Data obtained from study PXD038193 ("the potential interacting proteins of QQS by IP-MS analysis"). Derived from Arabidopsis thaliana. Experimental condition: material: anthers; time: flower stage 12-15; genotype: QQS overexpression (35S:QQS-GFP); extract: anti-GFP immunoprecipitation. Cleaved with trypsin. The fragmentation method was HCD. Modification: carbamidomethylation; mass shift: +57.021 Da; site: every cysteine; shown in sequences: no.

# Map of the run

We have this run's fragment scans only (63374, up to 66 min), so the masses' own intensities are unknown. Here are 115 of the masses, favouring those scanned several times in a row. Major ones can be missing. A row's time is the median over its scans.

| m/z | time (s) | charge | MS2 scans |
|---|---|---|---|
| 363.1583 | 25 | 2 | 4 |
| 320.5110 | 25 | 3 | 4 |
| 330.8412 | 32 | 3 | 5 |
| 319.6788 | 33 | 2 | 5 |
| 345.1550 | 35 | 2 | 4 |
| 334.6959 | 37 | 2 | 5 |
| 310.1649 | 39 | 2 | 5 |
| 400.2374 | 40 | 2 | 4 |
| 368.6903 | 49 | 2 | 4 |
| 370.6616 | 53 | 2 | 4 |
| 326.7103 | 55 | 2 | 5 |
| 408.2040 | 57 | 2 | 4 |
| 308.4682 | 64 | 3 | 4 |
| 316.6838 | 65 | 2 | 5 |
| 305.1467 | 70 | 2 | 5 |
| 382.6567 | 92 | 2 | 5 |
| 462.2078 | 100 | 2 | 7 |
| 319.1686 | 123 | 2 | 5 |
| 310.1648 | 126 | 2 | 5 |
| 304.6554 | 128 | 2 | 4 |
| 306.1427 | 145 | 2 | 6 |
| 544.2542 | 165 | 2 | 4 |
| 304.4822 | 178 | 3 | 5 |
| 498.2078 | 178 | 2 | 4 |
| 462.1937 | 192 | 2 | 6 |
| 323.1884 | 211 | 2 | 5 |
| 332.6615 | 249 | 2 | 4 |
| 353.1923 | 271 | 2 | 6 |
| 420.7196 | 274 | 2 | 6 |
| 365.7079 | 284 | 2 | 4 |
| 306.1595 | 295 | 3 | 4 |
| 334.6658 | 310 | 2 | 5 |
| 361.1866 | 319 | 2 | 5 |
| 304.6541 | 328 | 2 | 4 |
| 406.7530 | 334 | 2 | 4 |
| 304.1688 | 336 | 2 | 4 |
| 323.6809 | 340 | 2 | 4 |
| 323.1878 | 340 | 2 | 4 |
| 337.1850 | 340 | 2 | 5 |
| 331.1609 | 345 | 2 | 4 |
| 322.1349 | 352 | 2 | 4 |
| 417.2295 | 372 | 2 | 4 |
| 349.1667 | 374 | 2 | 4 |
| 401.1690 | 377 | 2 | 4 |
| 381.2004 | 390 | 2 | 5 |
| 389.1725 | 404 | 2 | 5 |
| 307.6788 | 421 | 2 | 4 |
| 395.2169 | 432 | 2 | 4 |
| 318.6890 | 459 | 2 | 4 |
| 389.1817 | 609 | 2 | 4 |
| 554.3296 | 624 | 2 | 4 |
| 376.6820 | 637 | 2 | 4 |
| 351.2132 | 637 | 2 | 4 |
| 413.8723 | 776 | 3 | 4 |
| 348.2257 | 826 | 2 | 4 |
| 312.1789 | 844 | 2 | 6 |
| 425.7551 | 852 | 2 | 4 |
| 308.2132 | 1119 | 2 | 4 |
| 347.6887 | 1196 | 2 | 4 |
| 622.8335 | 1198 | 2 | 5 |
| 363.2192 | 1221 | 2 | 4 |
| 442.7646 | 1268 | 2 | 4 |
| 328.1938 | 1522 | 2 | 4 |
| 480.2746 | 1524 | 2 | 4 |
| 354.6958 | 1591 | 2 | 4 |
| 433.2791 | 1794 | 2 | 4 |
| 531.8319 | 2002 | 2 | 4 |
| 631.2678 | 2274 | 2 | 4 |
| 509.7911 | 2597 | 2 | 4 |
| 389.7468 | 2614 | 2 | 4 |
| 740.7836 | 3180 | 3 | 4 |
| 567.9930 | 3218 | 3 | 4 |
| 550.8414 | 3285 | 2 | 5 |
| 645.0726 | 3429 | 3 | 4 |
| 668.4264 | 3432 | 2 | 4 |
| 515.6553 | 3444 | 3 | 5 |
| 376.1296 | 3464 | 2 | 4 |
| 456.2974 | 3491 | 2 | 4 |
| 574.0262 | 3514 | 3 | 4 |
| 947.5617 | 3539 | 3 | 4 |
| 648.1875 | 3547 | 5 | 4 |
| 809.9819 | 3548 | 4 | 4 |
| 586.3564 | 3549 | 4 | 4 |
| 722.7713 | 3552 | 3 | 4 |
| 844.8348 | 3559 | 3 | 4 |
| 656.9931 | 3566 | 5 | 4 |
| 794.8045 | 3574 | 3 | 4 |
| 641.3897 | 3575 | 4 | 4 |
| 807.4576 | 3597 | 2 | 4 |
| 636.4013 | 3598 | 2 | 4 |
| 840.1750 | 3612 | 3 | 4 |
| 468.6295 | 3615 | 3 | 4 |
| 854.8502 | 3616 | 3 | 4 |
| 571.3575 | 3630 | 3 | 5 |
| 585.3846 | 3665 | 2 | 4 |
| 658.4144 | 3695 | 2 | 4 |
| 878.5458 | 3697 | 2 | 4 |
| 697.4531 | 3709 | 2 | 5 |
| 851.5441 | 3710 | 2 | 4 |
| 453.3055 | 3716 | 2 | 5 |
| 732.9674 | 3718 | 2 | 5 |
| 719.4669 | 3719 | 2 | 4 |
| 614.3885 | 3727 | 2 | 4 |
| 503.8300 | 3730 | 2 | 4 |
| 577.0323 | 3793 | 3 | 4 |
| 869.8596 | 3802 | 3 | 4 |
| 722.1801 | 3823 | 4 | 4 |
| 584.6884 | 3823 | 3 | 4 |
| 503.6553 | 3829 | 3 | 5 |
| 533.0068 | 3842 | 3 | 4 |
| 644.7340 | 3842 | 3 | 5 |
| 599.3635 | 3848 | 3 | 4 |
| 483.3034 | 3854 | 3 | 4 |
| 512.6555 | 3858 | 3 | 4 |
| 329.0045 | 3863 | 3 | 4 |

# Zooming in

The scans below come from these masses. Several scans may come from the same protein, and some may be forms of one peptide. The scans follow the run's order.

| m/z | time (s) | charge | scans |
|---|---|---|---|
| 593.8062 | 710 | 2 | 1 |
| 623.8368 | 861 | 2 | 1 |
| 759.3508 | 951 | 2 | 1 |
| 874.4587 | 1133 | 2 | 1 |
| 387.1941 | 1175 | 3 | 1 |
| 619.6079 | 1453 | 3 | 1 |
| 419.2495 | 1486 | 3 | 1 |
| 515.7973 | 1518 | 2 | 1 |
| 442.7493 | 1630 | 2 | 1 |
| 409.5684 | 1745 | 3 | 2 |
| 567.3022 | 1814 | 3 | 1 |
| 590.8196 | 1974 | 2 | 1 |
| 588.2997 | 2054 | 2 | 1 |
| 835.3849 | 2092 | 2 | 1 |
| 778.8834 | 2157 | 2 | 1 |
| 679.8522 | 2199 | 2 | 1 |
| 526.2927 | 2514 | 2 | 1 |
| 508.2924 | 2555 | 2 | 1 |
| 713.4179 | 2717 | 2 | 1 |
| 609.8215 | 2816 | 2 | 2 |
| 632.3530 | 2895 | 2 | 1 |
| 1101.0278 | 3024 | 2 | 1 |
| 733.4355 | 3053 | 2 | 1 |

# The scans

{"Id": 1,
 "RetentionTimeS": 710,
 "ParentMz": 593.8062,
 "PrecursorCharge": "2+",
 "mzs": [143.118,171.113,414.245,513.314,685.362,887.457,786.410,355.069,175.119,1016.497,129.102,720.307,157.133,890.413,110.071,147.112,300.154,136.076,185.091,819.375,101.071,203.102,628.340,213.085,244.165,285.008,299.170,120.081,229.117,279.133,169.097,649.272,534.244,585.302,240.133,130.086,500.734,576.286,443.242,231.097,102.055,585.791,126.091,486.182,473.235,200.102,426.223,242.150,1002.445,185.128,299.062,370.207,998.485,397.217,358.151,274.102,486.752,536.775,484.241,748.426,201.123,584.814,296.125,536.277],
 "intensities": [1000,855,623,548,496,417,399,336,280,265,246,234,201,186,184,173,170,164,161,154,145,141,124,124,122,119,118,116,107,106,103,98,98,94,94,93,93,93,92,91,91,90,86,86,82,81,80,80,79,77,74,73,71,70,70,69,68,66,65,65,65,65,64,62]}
Ions assigned: imm. E = 102.06, a2 = 143.12, int PA = 169.10, b2 = 171.11, y1 = 175.12, int TT-H2O = 185.09, int VE-CO = 201.12, int TT = 203.10, int ET-H2O = 213.09, int VE = 229.12, int ET = 231.10, int PAA = 240.13, int TGD = 274.10, b3 = 300.15, y4-NH3 = 397.22, y4 = 414.25, b5-H2O = 484.24, y5 = 513.31, y6 = 628.34, y7 = 685.36, y8 = 786.41, y9 = 887.46, y10-H2O = 998.49, y10 = 1016.50
Best hit: AVETTGDVPAAR
ID confidence: 99%
Other contenders: -
Protein: Thiohydroximate-O-sulfate sulfur/sulfate-lyase (nitrile-forming) NSP5 (NSP5, Q93XW5)
Apparently also in the isolation window: VAQAVADMNNR (2+), giving b3 = 299.17, b4 = 370.21, y4 = 534.24, y5 = 649.27, y6 = 720.31, y7 = 819.38, y8 = 890.41

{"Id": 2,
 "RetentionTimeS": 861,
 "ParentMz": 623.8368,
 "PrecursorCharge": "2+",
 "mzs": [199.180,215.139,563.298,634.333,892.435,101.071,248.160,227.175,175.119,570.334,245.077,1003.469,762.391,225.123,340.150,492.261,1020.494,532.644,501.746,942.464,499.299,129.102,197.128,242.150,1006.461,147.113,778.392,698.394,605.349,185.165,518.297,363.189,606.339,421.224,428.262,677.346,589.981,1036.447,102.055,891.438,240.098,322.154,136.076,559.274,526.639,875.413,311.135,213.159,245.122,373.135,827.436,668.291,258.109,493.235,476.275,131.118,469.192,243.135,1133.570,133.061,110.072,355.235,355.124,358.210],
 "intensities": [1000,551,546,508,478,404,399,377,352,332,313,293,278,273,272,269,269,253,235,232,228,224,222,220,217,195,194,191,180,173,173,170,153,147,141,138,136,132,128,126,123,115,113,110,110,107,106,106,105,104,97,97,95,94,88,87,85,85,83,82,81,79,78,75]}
Ions assigned: imm. Q = 101.07, y1-H2O = 129.10, y1 = 147.11, a2 = 199.18, b2 = 227.18, y2 = 248.16, b3 = 355.24, y3 = 363.19, y4 = 476.28, y9-H2O++ = 501.75, y5 = 563.30, y6 = 677.35, y7 = 778.39, y8-NH3 = 875.41, y8 = 892.44, y9-NH3 = 1003.47, y9 = 1020.49, y10 = 1133.57
Best hit: ILQNTNSLDTK
ID confidence: 99%
Other contenders: -
Protein: Protein EXPORTIN 1A (XPO1, Q9SMV6)

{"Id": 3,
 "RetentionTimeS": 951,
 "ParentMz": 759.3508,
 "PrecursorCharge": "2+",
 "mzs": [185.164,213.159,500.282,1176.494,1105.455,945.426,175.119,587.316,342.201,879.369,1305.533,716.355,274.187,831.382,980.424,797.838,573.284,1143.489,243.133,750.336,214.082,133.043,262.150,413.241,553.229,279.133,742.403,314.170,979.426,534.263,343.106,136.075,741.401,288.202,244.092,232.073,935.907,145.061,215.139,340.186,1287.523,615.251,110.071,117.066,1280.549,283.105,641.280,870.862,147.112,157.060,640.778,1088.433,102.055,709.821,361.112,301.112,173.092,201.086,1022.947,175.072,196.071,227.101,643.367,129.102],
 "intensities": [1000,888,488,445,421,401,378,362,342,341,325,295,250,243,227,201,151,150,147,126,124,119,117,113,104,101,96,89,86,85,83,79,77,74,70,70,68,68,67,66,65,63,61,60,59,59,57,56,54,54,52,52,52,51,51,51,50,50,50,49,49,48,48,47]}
Ions assigned: imm. E = 102.06, imm. C(cam) = 133.04, int EA-CO = 173.09, y1 = 175.12, a2 = 185.16, int EA = 201.09, b2 = 213.16, int LE-CO = 215.14, int PE = 227.10, int AC = 232.07, int LE = 243.13, y2 = 274.19, int LEA = 314.17, b3 = 342.20, b4 = 413.24, y4 = 500.28, y9++ = 553.23, y5 = 587.32, y6 = 716.36, prec-H2O++ = 750.34, y7 = 831.38, y8 = 945.43, y9-NH3 = 1088.43, y9 = 1105.46, y10 = 1176.49, y11-H2O = 1287.52, y11 = 1305.53
Best hit: VLEACNDESPEVR
ID confidence: 99%
Other contenders: -
Protein: Emb2734 (AXX17_At5g19740, A0A178UQ41)

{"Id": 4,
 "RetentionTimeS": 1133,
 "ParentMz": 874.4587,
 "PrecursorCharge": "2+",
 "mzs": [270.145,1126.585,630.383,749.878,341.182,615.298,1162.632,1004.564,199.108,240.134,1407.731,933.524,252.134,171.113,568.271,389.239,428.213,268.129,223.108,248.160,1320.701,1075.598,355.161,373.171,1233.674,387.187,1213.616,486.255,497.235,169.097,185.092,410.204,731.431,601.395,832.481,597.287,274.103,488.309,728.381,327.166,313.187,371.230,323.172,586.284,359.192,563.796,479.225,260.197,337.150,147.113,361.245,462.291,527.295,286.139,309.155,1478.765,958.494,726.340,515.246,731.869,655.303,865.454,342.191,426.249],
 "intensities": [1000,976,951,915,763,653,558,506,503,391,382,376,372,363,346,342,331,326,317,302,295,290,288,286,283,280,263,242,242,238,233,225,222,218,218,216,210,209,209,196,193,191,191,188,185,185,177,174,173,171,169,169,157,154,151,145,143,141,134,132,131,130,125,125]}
Ions assigned: y1 = 147.11, int PA = 169.10, a2 = 171.11, b2 = 199.11, int PAA = 240.13, y2 = 248.16, b3-H2O = 252.13, b3 = 270.15, a4 = 313.19, b4-H2O = 323.17, int PAAS = 327.17, b4 = 341.18, y3 = 361.25, b5-H2O = 410.20, b5 = 428.21, y4 = 462.29, b6-H2O = 497.24, b6 = 515.25, b7-H2O = 568.27, b7 = 586.28, y6 = 630.38, b8-H2O = 655.30, b9-H2O = 726.34, y7 = 731.43, y8 = 832.48, prec-H2O++ = 865.45, y9 = 933.52, y10 = 1004.56, y11 = 1075.60, y12 = 1162.63, y13 = 1233.67, y14 = 1320.70, y15 = 1407.73, y16 = 1478.77
Best hit: TPAASSASAATTTPATLTK
ID confidence: 99%
Other contenders: -
Protein: Phospho-2-dehydro-3-deoxyheptonate aldolase (At1g22410, Q9SK84)

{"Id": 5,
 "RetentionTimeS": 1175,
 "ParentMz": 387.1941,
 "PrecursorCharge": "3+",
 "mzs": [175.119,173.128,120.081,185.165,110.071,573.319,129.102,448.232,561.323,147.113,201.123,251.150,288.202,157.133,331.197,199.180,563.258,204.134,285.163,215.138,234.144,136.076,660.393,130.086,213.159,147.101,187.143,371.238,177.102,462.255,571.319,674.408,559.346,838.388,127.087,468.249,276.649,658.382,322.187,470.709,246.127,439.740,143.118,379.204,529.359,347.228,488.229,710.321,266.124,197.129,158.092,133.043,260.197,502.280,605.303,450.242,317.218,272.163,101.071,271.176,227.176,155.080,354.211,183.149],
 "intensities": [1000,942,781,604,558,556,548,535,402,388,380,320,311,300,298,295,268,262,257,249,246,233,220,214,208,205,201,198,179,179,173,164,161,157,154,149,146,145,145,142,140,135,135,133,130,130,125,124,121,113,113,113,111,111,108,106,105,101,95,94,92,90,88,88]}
Ions assigned: imm. Q = 101.07, imm. H = 110.07, imm. F = 120.08, imm. C(cam) = 133.04, a2 = 157.13, y1-NH3 = 158.09, y1 = 175.12, y2-NH3 = 271.18, y2 = 288.20, b3 = 322.19, y3 = 448.23, b4 = 450.24, y7++ = 488.23, y4 = 563.26, y5 = 710.32, y6 = 838.39
Best hit: ALHQFDCLR
ID confidence: 99%
Other contenders: -
Protein: Asparagine synthetase [glutamine-hydrolyzing] 2 (ASN2, Q9LV77)

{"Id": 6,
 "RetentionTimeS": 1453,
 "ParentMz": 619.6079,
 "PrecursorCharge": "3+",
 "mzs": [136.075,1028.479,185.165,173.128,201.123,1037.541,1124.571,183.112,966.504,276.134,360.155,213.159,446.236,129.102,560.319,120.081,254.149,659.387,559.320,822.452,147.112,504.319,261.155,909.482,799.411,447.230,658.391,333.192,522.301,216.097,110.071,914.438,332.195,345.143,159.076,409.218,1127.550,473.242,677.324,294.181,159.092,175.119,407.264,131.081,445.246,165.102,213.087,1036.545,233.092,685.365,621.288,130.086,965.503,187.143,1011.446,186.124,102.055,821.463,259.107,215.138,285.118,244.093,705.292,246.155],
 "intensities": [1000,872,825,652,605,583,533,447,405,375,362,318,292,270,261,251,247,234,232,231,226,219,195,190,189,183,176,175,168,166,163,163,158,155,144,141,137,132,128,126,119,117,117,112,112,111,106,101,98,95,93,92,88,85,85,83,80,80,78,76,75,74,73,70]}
Ions assigned: imm. E = 102.06, imm. H = 110.07, y1-H2O = 129.10, y1-NH3 = 130.09, imm. Y = 136.08, y1 = 147.11, imm. W = 159.09, y2 = 333.19, y5 = 677.32, y11++ = 705.29
Best hit: YNGLHSYDTETNEWK
ID confidence: 90%
Other contenders: -
Protein: Thiohydroximate-O-sulfate sulfur/sulfate-lyase (nitrile-forming) NSP5 (NSP5, Q93XW5)
Apparently also in the isolation window: ISAGSYVLNANK (2+), giving b2 = 201.12, y2 = 261.16, y3 = 332.20, y4 = 446.24, y5 = 559.32, y6 = 658.39, y9 = 965.50, y10 = 1036.55

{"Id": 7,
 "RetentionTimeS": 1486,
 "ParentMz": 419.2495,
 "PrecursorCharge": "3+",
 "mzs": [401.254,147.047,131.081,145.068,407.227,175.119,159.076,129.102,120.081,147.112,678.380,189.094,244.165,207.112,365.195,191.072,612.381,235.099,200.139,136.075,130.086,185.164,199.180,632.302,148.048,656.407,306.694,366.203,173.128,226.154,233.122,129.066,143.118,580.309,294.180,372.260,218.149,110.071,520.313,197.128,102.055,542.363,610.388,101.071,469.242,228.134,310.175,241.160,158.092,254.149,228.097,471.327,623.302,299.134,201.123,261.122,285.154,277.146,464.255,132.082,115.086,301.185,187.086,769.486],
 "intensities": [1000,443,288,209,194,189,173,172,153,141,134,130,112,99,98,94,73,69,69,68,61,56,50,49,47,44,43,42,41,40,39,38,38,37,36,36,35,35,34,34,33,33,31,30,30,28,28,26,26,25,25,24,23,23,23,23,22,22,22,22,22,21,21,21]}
Ions assigned: a2 = 101.07, b2 = 129.07, y1-H2O = 129.10, y1-NH3 = 130.09, y1 = 147.11, y2-H2O = 226.15, y2 = 244.17, b4-H2O = 299.13, y3 = 372.26, b6-H2O = 469.24, y4 = 471.33, y5 = 542.36, y6 = 656.41, y7 = 769.49
Best hit: AGTSGLLNAVKPK
ID confidence: 90%
Other contenders: -
Protein: Cytochrome b-c1 complex subunit 10, mitochondrial (UCRY, Q94K78)

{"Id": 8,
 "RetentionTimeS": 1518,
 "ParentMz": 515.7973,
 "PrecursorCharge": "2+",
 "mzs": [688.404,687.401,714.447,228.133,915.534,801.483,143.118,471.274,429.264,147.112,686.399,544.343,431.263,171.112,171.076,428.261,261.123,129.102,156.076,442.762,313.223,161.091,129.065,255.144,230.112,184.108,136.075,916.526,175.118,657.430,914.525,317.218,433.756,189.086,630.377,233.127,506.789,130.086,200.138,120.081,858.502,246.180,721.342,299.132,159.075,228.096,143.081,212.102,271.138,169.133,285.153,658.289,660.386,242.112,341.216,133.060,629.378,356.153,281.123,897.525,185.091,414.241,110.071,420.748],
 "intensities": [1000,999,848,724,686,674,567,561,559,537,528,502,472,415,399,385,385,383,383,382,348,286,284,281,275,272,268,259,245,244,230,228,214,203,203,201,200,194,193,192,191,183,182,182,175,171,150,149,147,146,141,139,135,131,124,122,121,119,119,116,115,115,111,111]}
Relative to scan 7, this peptide measures about 225.15 Da lighter. Recurring here: scan 7's b2 and y1. Moved by the same mass: that scan's y4 to 246.18 (y2 here), y5 to 317.22 (y3 here), y6 to 431.26 (y4 here), y7 to 544.34 (y5 here).
Ions assigned: b2 = 129.07, y1-H2O = 129.10, y1-NH3 = 130.09, y1 = 147.11, b3-H2O = 212.10, b3 = 230.11, y2 = 246.18, int NAV = 285.15, b4-H2O = 299.13, y3 = 317.22, int LLN = 341.22, b5-H2O = 356.15, y4 = 431.26, y9-H2O++ = 442.76, y10-H2O++ = 471.27, prec-H2O++ = 506.79, y5 = 544.34, y6 = 657.43, y7 = 714.45, y8 = 801.48
Best hit: AGTSGLLNAVK
ID confidence: 99%
Other contenders: -
Protein: Cytochrome b-c1 complex subunit 10, mitochondrial (UCRY, Q94K78)

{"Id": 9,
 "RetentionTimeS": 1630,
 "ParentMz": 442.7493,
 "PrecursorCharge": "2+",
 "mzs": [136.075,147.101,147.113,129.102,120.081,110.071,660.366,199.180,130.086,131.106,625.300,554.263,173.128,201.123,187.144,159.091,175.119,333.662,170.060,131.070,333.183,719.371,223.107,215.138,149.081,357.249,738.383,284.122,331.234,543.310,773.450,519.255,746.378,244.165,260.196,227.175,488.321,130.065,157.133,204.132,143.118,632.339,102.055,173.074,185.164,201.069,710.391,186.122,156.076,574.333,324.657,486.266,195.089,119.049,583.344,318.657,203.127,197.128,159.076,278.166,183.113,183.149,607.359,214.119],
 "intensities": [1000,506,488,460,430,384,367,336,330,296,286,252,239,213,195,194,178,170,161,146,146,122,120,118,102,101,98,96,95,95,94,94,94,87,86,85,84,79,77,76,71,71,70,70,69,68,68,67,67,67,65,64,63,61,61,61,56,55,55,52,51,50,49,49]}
Ions assigned: y1-H2O = 129.10, y1-NH3 = 130.09, y1 = 147.11, y2-NH3 = 201.12, y3 = 331.23, y5 = 543.31, b5 = 554.26, a7 = 710.39, b7 = 738.38
Best hit: MPIDPIAK
ID confidence: 40%
Other contenders: GQRGPELK [10%]
Protein: Pentatricopeptide repeat-containing protein At2g37310 (PCMP-E49, Q9ZUT5), if the peptide is right

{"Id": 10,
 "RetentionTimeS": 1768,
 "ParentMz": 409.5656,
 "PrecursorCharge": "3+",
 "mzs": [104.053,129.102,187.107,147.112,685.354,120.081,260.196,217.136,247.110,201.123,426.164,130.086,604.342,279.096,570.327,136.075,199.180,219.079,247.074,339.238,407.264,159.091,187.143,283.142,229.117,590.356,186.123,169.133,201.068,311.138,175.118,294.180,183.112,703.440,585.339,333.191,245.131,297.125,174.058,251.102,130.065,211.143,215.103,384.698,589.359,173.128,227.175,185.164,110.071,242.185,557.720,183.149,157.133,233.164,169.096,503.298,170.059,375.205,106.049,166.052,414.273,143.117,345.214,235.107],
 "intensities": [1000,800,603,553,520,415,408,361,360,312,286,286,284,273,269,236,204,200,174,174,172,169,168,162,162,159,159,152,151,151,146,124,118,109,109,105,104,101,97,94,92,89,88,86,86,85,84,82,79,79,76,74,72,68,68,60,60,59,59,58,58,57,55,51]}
Ions assigned: imm. M = 104.05, a2 = 201.12, b2 = 229.12, y2 = 247.11, y3 = 375.21, y5 = 585.34
Best hit: LDLDGKPIKPM
ID confidence: 50%
Other contenders: YFLENSLVLK picked at isotope +1 [5%]
Protein: UDP-D-apiose/UDP-D-xylose synthase 2 (AXS2, Q9SGE0), if the peptide is right

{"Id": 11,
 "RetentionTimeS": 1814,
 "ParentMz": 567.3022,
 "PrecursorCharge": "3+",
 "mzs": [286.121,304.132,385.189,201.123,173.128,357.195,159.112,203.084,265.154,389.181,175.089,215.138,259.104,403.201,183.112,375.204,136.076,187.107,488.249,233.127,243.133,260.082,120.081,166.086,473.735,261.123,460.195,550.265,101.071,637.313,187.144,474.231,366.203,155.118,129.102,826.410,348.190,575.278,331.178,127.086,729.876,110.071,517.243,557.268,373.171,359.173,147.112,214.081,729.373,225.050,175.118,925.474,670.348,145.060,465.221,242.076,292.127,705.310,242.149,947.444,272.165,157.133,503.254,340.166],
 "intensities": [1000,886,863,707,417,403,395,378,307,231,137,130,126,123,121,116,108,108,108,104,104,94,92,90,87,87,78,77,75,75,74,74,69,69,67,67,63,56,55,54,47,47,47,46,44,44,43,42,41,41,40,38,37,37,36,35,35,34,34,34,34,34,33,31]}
Ions assigned: imm. Q = 101.07, imm. H = 110.07, imm. Y = 136.08, y1 = 175.12, a2 = 215.14, b2 = 243.13, y11++ = 637.31, y13++ = 729.37, y13++ M+1 = 729.88, y7 = 826.41, y8 = 925.47
Best hit: IEAIGYQVGHQLSER
ID confidence: 80%
Other contenders: -
Protein: Transport protein particle (TRAPP) component (TRAPPC6, Q9CAW4), if the peptide is right

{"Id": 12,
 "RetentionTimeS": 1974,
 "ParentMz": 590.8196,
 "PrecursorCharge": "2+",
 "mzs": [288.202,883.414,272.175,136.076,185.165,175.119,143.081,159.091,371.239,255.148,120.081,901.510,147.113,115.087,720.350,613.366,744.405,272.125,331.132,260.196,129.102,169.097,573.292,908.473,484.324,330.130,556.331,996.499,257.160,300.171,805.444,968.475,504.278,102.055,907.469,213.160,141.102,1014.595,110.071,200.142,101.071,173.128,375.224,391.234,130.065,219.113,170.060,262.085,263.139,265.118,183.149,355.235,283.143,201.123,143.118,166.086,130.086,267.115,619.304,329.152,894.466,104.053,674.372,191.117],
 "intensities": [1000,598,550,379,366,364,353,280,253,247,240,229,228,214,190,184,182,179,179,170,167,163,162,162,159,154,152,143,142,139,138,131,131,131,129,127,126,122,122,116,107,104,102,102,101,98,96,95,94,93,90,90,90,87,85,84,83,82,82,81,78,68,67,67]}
Ions assigned: imm. E = 102.06, imm. M = 104.05, y1-H2O = 129.10, y1-NH3 = 130.09, imm. Y = 136.08, y1 = 147.11, a2 = 185.17, b2 = 213.16, y3 = 375.22, y6 = 674.37, y8 = 968.48
Best hit: VIYMEAVVEK
ID confidence: 90%
Other contenders: -
Protein: ATP-dependent helicase BRM (BRM, Q6EVK6)
Apparently also in the isolation window: AAEYMEIPVR (2+), giving b2 = 143.08, y1 = 175.12, b3 = 272.13, y3 = 371.24, y4 = 484.32, y5 = 613.37, y6 = 744.41, y7 = 907.47

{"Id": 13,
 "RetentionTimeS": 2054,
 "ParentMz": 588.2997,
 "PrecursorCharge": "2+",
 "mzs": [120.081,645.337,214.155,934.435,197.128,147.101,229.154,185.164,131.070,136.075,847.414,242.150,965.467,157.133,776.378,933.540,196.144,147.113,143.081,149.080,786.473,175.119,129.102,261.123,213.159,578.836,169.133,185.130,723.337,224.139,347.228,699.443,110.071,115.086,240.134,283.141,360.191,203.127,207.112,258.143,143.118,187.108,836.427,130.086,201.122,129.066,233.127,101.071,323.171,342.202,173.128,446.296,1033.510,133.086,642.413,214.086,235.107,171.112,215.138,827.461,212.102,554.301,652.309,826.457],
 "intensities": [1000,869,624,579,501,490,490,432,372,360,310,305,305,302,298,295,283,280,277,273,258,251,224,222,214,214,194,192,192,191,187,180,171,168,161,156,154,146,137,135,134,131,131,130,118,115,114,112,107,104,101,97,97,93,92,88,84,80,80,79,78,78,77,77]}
Ions assigned: a2 = 115.09, b2 = 143.08, y1 = 175.12, a3 = 214.16, b3-H2O = 224.14, int AVS-H2O = 240.13, b3 = 242.15, int AVS = 258.14, y5++ = 323.17, y5 = 645.34, y6 = 776.38, y7 = 847.41, y9 = 1033.51
Best hit: AAVSAMPELMR
ID confidence: 99%
Other contenders: -
Protein: Emb2734 (AXX17_At5g19740, A0A178UQ41)
Apparently also in the isolation window: QIFSGPVVTVK (2+), giving y1 = 147.11, y3 = 347.23, y4 = 446.30, y6 = 642.41, y7 = 699.44, y8 = 786.47, y9 = 933.54

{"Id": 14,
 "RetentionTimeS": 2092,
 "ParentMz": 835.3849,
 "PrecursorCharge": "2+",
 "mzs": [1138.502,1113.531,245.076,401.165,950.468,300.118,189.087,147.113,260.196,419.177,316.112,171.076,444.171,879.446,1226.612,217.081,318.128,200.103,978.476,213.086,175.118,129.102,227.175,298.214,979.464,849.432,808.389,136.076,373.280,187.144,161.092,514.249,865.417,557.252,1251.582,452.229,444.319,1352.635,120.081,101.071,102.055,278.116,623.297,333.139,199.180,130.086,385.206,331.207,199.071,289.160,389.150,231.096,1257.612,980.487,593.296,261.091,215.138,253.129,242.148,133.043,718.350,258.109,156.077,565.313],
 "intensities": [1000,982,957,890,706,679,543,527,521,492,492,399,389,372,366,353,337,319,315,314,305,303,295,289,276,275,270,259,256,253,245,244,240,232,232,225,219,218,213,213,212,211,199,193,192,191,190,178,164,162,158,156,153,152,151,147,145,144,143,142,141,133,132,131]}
Ions assigned: imm. E = 102.06, y1-H2O = 129.10, y1-NH3 = 130.09, imm. C(cam) = 133.04, y1 = 147.11, a2 = 161.09, b2-H2O = 171.08, b2 = 189.09, y2 = 260.20, int AIL = 298.21, b3-H2O = 300.12, b3 = 318.13, y3 = 373.28, b4-H2O = 401.17, b4 = 419.18, y4 = 444.32, b5-H2O = 514.25, y7 = 849.43, y8 = 978.48, y9 = 1138.50, y10 = 1251.58, y11 = 1352.64
Best hit: TSETICENCMAILK
ID confidence: 99%
Other contenders: -
Protein: Protein EXPORTIN 1A (XPO1, Q9SMV6) (or a close relative)

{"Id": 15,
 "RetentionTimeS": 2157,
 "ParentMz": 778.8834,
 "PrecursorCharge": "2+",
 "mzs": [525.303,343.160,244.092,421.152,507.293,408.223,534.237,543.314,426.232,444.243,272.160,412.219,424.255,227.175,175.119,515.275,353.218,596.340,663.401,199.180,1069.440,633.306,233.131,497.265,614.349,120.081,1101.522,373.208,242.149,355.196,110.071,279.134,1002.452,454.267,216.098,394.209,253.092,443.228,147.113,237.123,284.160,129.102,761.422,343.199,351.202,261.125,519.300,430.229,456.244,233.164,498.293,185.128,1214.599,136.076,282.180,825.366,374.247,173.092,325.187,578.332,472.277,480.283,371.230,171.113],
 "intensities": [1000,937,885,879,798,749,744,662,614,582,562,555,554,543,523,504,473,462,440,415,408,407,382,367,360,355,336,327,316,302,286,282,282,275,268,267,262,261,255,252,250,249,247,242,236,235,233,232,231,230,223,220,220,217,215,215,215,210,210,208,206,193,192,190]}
Ions assigned: imm. F = 120.08, y1-H2O = 129.10, imm. Y = 136.08, y1 = 147.11, a2 = 216.10, b2 = 244.09, b3 = 343.16, b4 = 456.24, y9 = 1002.45, y10 = 1101.52, y11 = 1214.60
Best hit: NEVIVADNYFTGSK
ID confidence: 90%
Other contenders: -
Protein: UDP-glucuronic acid decarboxylase 5 (UXS5, Q9SN95) (or a close relative)

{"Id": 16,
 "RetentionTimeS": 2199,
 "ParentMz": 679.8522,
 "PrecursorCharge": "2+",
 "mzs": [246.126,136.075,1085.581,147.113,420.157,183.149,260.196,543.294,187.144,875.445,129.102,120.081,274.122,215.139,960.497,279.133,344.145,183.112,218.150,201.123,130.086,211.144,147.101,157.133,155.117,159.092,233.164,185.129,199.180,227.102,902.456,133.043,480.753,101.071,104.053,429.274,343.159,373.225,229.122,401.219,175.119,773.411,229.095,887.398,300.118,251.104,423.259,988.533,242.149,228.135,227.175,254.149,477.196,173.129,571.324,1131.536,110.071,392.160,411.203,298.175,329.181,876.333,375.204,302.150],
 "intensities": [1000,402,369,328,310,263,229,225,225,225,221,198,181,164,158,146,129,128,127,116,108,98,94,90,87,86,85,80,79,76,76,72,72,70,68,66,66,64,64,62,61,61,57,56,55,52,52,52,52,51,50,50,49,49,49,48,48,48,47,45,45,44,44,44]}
Ions assigned: y1-H2O = 129.10, y1-NH3 = 130.09, a1 = 133.04, y1 = 147.11, y2-NH3 = 201.12, y2 = 218.15, a2 = 246.13, b2 = 274.12, int PIS = 298.18, y3-H2O = 329.18, y10++ = 543.29, y8 = 875.45, y9 = 988.53, y10 = 1085.58
Best hit: CLPISNDVLEAK
ID confidence: 90%
Other contenders: -
Protein: Emb2734 (AXX17_At5g19740, A0A178UQ41)

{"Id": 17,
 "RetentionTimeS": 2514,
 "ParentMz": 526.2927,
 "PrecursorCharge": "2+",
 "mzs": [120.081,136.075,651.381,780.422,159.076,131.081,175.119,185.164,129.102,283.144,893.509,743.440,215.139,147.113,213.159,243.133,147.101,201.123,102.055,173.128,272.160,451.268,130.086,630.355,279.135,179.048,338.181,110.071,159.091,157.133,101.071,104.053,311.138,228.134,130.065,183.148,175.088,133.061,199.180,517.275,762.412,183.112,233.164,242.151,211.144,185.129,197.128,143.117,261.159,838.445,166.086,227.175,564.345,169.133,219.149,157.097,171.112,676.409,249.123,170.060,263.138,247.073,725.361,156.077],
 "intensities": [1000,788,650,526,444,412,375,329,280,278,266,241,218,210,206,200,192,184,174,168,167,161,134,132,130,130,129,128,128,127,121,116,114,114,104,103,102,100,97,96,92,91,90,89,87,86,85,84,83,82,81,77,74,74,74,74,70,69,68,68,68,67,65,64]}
Ions assigned: imm. E = 102.06, a2 = 131.08, imm. Y = 136.08, b2 = 159.08, y1 = 175.12, b3 = 272.16, y2 = 338.18, y3 = 451.27, y4 = 564.35, y5 = 651.38, y6-H2O = 762.41, y6 = 780.42, y7 = 893.51
Best hit: SALESLLYR
ID confidence: 99%
Other contenders: -
Protein: Purple acid phosphatase 21 (PAP21, Q9LXI4)

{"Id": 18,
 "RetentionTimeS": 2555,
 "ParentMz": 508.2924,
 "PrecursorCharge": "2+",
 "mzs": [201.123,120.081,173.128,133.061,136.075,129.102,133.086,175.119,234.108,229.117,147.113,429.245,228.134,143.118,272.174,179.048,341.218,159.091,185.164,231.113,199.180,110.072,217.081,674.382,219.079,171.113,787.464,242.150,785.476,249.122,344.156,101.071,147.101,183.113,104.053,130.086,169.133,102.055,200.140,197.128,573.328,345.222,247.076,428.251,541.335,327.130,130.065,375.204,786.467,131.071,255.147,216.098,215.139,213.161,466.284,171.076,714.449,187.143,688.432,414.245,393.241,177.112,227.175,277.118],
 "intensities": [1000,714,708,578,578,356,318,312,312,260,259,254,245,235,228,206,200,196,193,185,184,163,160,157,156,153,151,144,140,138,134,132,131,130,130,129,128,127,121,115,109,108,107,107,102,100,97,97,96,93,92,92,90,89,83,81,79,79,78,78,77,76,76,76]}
Ions assigned: imm. Q = 101.07, y1 = 133.06, a2 = 173.13, b2-H2O = 183.11, b2 = 201.12, y2-H2O = 216.10, y2-NH3 = 217.08, y2 = 234.11, int LNI = 341.22, y3-H2O = 344.16, b4 = 428.25, b5 = 541.34
Best hit: TVLNILQTN
ID confidence: 99%
Other contenders: -
Protein: Protein EXPORTIN 1A (XPO1, Q9SMV6) (or a close relative)

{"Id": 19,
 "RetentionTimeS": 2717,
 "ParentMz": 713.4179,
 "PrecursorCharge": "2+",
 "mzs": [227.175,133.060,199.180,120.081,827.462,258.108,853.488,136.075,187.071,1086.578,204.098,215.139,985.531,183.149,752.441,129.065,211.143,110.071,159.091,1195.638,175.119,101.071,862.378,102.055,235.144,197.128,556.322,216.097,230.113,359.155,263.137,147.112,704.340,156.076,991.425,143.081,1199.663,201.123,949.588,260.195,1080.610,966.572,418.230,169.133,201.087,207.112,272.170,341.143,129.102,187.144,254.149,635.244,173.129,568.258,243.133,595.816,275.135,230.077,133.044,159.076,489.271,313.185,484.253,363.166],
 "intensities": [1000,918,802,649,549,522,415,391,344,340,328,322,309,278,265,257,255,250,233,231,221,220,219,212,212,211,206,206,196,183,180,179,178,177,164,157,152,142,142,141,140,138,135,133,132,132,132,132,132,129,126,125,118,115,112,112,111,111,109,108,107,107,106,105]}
Ions assigned: imm. Q = 101.07, y1-H2O = 129.10, y1 = 147.11, a2 = 199.18, b2 = 227.18, y2 = 260.20, y4 = 489.27, y7 = 827.46, y9 = 985.53, y10 = 1086.58, y11 = 1199.66
Best hit: LLLTGTPLQNDLK
ID confidence: 99%
Other contenders: -
Protein: ATP-dependent helicase BRM (BRM, Q6EVK6)

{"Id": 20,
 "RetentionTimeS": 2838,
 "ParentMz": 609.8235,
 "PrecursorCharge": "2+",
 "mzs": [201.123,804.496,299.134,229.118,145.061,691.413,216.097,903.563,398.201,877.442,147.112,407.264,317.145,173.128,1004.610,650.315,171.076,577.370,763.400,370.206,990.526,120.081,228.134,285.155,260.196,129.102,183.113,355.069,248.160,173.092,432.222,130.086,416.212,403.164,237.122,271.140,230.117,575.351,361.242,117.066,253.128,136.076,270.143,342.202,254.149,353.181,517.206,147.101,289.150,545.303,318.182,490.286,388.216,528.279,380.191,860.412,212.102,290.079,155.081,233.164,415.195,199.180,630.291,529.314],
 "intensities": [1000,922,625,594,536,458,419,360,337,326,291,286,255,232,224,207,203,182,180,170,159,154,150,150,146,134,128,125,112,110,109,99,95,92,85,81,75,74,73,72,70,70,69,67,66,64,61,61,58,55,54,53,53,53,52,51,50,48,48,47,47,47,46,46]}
Ions assigned: y1-H2O = 129.10, y1-NH3 = 130.09, y1 = 147.11, a2 = 201.12, b2 = 229.12, y2 = 248.16, y5-NH3++ = 317.15, b3 = 342.20, y3 = 361.24, int LCE = 403.16, y4 = 490.29, int NLCE = 517.21, y5 = 650.32, y6 = 763.40, y7-NH3 = 860.41, y7 = 877.44, y8 = 990.53
Best hit: DLLNLCEITK
ID confidence: 99%
Other contenders: -
Protein: Protein EXPORTIN 1A (XPO1, Q9SMV6)

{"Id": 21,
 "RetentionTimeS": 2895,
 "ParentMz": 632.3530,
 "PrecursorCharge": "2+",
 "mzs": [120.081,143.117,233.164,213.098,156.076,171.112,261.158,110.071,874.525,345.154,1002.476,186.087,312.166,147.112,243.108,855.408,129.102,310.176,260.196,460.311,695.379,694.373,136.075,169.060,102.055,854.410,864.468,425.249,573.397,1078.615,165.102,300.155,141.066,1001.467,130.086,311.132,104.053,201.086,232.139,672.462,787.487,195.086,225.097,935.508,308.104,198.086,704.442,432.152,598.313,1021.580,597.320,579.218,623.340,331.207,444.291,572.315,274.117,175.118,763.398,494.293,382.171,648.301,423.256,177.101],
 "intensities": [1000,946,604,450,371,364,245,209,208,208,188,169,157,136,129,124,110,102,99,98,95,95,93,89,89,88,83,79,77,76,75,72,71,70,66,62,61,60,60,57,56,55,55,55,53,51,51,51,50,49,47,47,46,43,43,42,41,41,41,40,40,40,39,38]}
Ions assigned: imm. F = 120.08, y1-H2O = 129.10, y1-NH3 = 130.09, y1 = 147.11, b2-NH3 = 169.06, b2 = 186.09, b3-H2O = 225.10, b3 = 243.11, y2 = 260.20, y4 = 460.31, y5 = 573.40, prec-H2O++ = 623.34, y6 = 672.46, y7 = 787.49, y8 = 874.53, y9 = 1021.58, y10 = 1078.62
Best hit: ANGFSDVITVLK
ID confidence: 99%
Other contenders: -
Protein: Protein arginine N-methyltransferase 1.1 (PRMT11, Q9SU94)
Apparently also in the isolation window: FLFCAEAIYK (2+), giving b2 = 261.16, y2 = 310.18, y3 = 423.26, y4 = 494.29, y6 = 694.37, y7 = 854.41, y8 = 1001.47

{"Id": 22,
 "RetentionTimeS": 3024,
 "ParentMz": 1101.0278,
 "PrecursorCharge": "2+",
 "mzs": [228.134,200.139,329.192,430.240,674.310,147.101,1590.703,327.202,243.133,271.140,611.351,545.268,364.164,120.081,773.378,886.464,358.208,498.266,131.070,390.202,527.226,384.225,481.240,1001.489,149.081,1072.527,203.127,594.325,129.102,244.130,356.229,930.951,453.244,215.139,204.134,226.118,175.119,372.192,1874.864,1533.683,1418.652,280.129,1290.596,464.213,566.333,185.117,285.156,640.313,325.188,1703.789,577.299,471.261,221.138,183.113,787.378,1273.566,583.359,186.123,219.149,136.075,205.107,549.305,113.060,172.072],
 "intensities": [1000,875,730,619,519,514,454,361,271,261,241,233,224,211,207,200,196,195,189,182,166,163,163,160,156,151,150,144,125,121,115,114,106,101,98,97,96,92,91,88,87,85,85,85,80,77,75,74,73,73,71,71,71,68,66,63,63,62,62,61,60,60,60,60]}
Ions assigned: none
Best hit: unidentified

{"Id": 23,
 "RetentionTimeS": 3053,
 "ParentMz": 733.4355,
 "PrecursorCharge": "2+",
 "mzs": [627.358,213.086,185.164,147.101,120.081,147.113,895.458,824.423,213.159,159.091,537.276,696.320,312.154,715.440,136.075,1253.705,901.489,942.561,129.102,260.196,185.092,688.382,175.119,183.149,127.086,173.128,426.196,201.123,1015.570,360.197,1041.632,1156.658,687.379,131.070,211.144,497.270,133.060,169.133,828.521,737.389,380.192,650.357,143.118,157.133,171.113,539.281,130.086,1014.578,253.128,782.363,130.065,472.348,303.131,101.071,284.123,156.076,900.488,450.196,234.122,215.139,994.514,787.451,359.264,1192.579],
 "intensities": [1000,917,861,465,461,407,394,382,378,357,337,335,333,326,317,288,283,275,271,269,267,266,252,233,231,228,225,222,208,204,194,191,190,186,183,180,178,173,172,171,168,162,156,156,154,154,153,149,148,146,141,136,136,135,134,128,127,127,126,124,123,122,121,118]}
Ions assigned: imm. Q = 101.07, y1-H2O = 129.10, y1-NH3 = 130.09, y1 = 147.11, a2 = 185.16, b2 = 213.16, y2 = 260.20, int VPD = 312.15, y3 = 359.26, int PDVN = 426.20, y4 = 472.35, int PDVNI = 539.28, y11++ = 627.36, y6 = 715.44, y7 = 828.52, y8 = 942.56, b9 = 994.51, y9 = 1041.63, y10 = 1156.66, y11 = 1253.71
Best hit: LVPDVNIQDIVIK
ID confidence: 99%
Other contenders: -
Protein: hypothetical protein (AT9943_LOCUS11738, A0A7G2EPM8)

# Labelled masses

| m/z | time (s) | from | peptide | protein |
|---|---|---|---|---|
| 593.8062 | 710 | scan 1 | AVETTGDVPAAR | NSP5 |
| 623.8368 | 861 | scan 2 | ILQNTNSLDTK | XPO1 |
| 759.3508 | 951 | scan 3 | VLEACNDESPEVR | Emb2734 (A0A178UQ41) |
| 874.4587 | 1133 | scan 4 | TPAASSASAATTTPATLTK | Phospho-2-dehydro-3-deoxyheptonate aldolase (Q9SK84) |
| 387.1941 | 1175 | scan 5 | ALHQFDCLR | ASN2 |
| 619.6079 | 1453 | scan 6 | YNGLHSYDTETNEWK | NSP5 |
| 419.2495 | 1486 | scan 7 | AGTSGLLNAVKPK | UCRY |
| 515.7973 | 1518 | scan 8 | AGTSGLLNAVK | UCRY |
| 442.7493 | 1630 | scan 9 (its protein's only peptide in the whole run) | MPIDPIAK (only a guess) | PCMP-E49, if the peptide is right (rests on one peptide) |
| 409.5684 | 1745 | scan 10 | LDLDGKPIKPM (only a guess) | AXS2, if the peptide is right |
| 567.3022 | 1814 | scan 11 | IEAIGYQVGHQLSER (uncertain) | TRAPPC6, if the peptide is right |
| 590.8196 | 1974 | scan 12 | VIYMEAVVEK | BRM |
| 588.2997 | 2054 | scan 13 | AAVSAMPELMR | Emb2734 (A0A178UQ41) |
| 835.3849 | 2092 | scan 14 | TSETICENCMAILK | XPO1 (or a close relative) |
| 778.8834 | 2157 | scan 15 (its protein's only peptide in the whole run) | NEVIVADNYFTGSK | UXS5 (or a close relative) (rests on one peptide) |
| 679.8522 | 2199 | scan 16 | CLPISNDVLEAK | Emb2734 (A0A178UQ41) |
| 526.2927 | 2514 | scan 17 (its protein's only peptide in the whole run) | SALESLLYR | PAP21 (rests on one peptide) |
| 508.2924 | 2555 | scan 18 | TVLNILQTN | XPO1 (or a close relative) |
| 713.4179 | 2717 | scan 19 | LLLTGTPLQNDLK | BRM |
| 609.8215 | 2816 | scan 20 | DLLNLCEITK | XPO1 |
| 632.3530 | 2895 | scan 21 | ANGFSDVITVLK | PRMT11 |
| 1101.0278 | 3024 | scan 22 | unknown | - |
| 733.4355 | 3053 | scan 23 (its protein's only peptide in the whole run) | LVPDVNIQDIVIK | hypothetical protein (A0A7G2EPM8) (rests on one peptide) |

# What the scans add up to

- Scans 1 and 6: 2 peptides of Thiohydroximate-O-sulfate sulfur/sulfate-lyase (nitrile-forming) NSP5 (NSP5, Q93XW5). These scans cover residues 97-111 and 211-222 of its 326 residues.
- Scans 2, 14, 18 and 20: 4 peptides of Protein EXPORTIN 1A (XPO1, Q9SMV6). These scans cover residues 57-67, 150-163, 526-535 and 690-698 of its 1075 residues. 2 of the peptides could also come from a close relative.
- Scans 3, 13 and 16: 3 peptides of Emb2734 (AXX17_At5g19740, A0A178UQ41). These scans cover residues 733-743, 929-941 and 1018-1029 of its 1116 residues.
- Scans 7 and 8: 2 peptides of Cytochrome b-c1 complex subunit 10, mitochondrial (UCRY, Q94K78). These scans cover residues 2-14 of its 57 residues.
- Scans 12 and 19: 2 peptides of ATP-dependent helicase BRM (BRM, Q6EVK6). These scans cover residues 1134-1146 and 1429-1438 of its 2193 residues.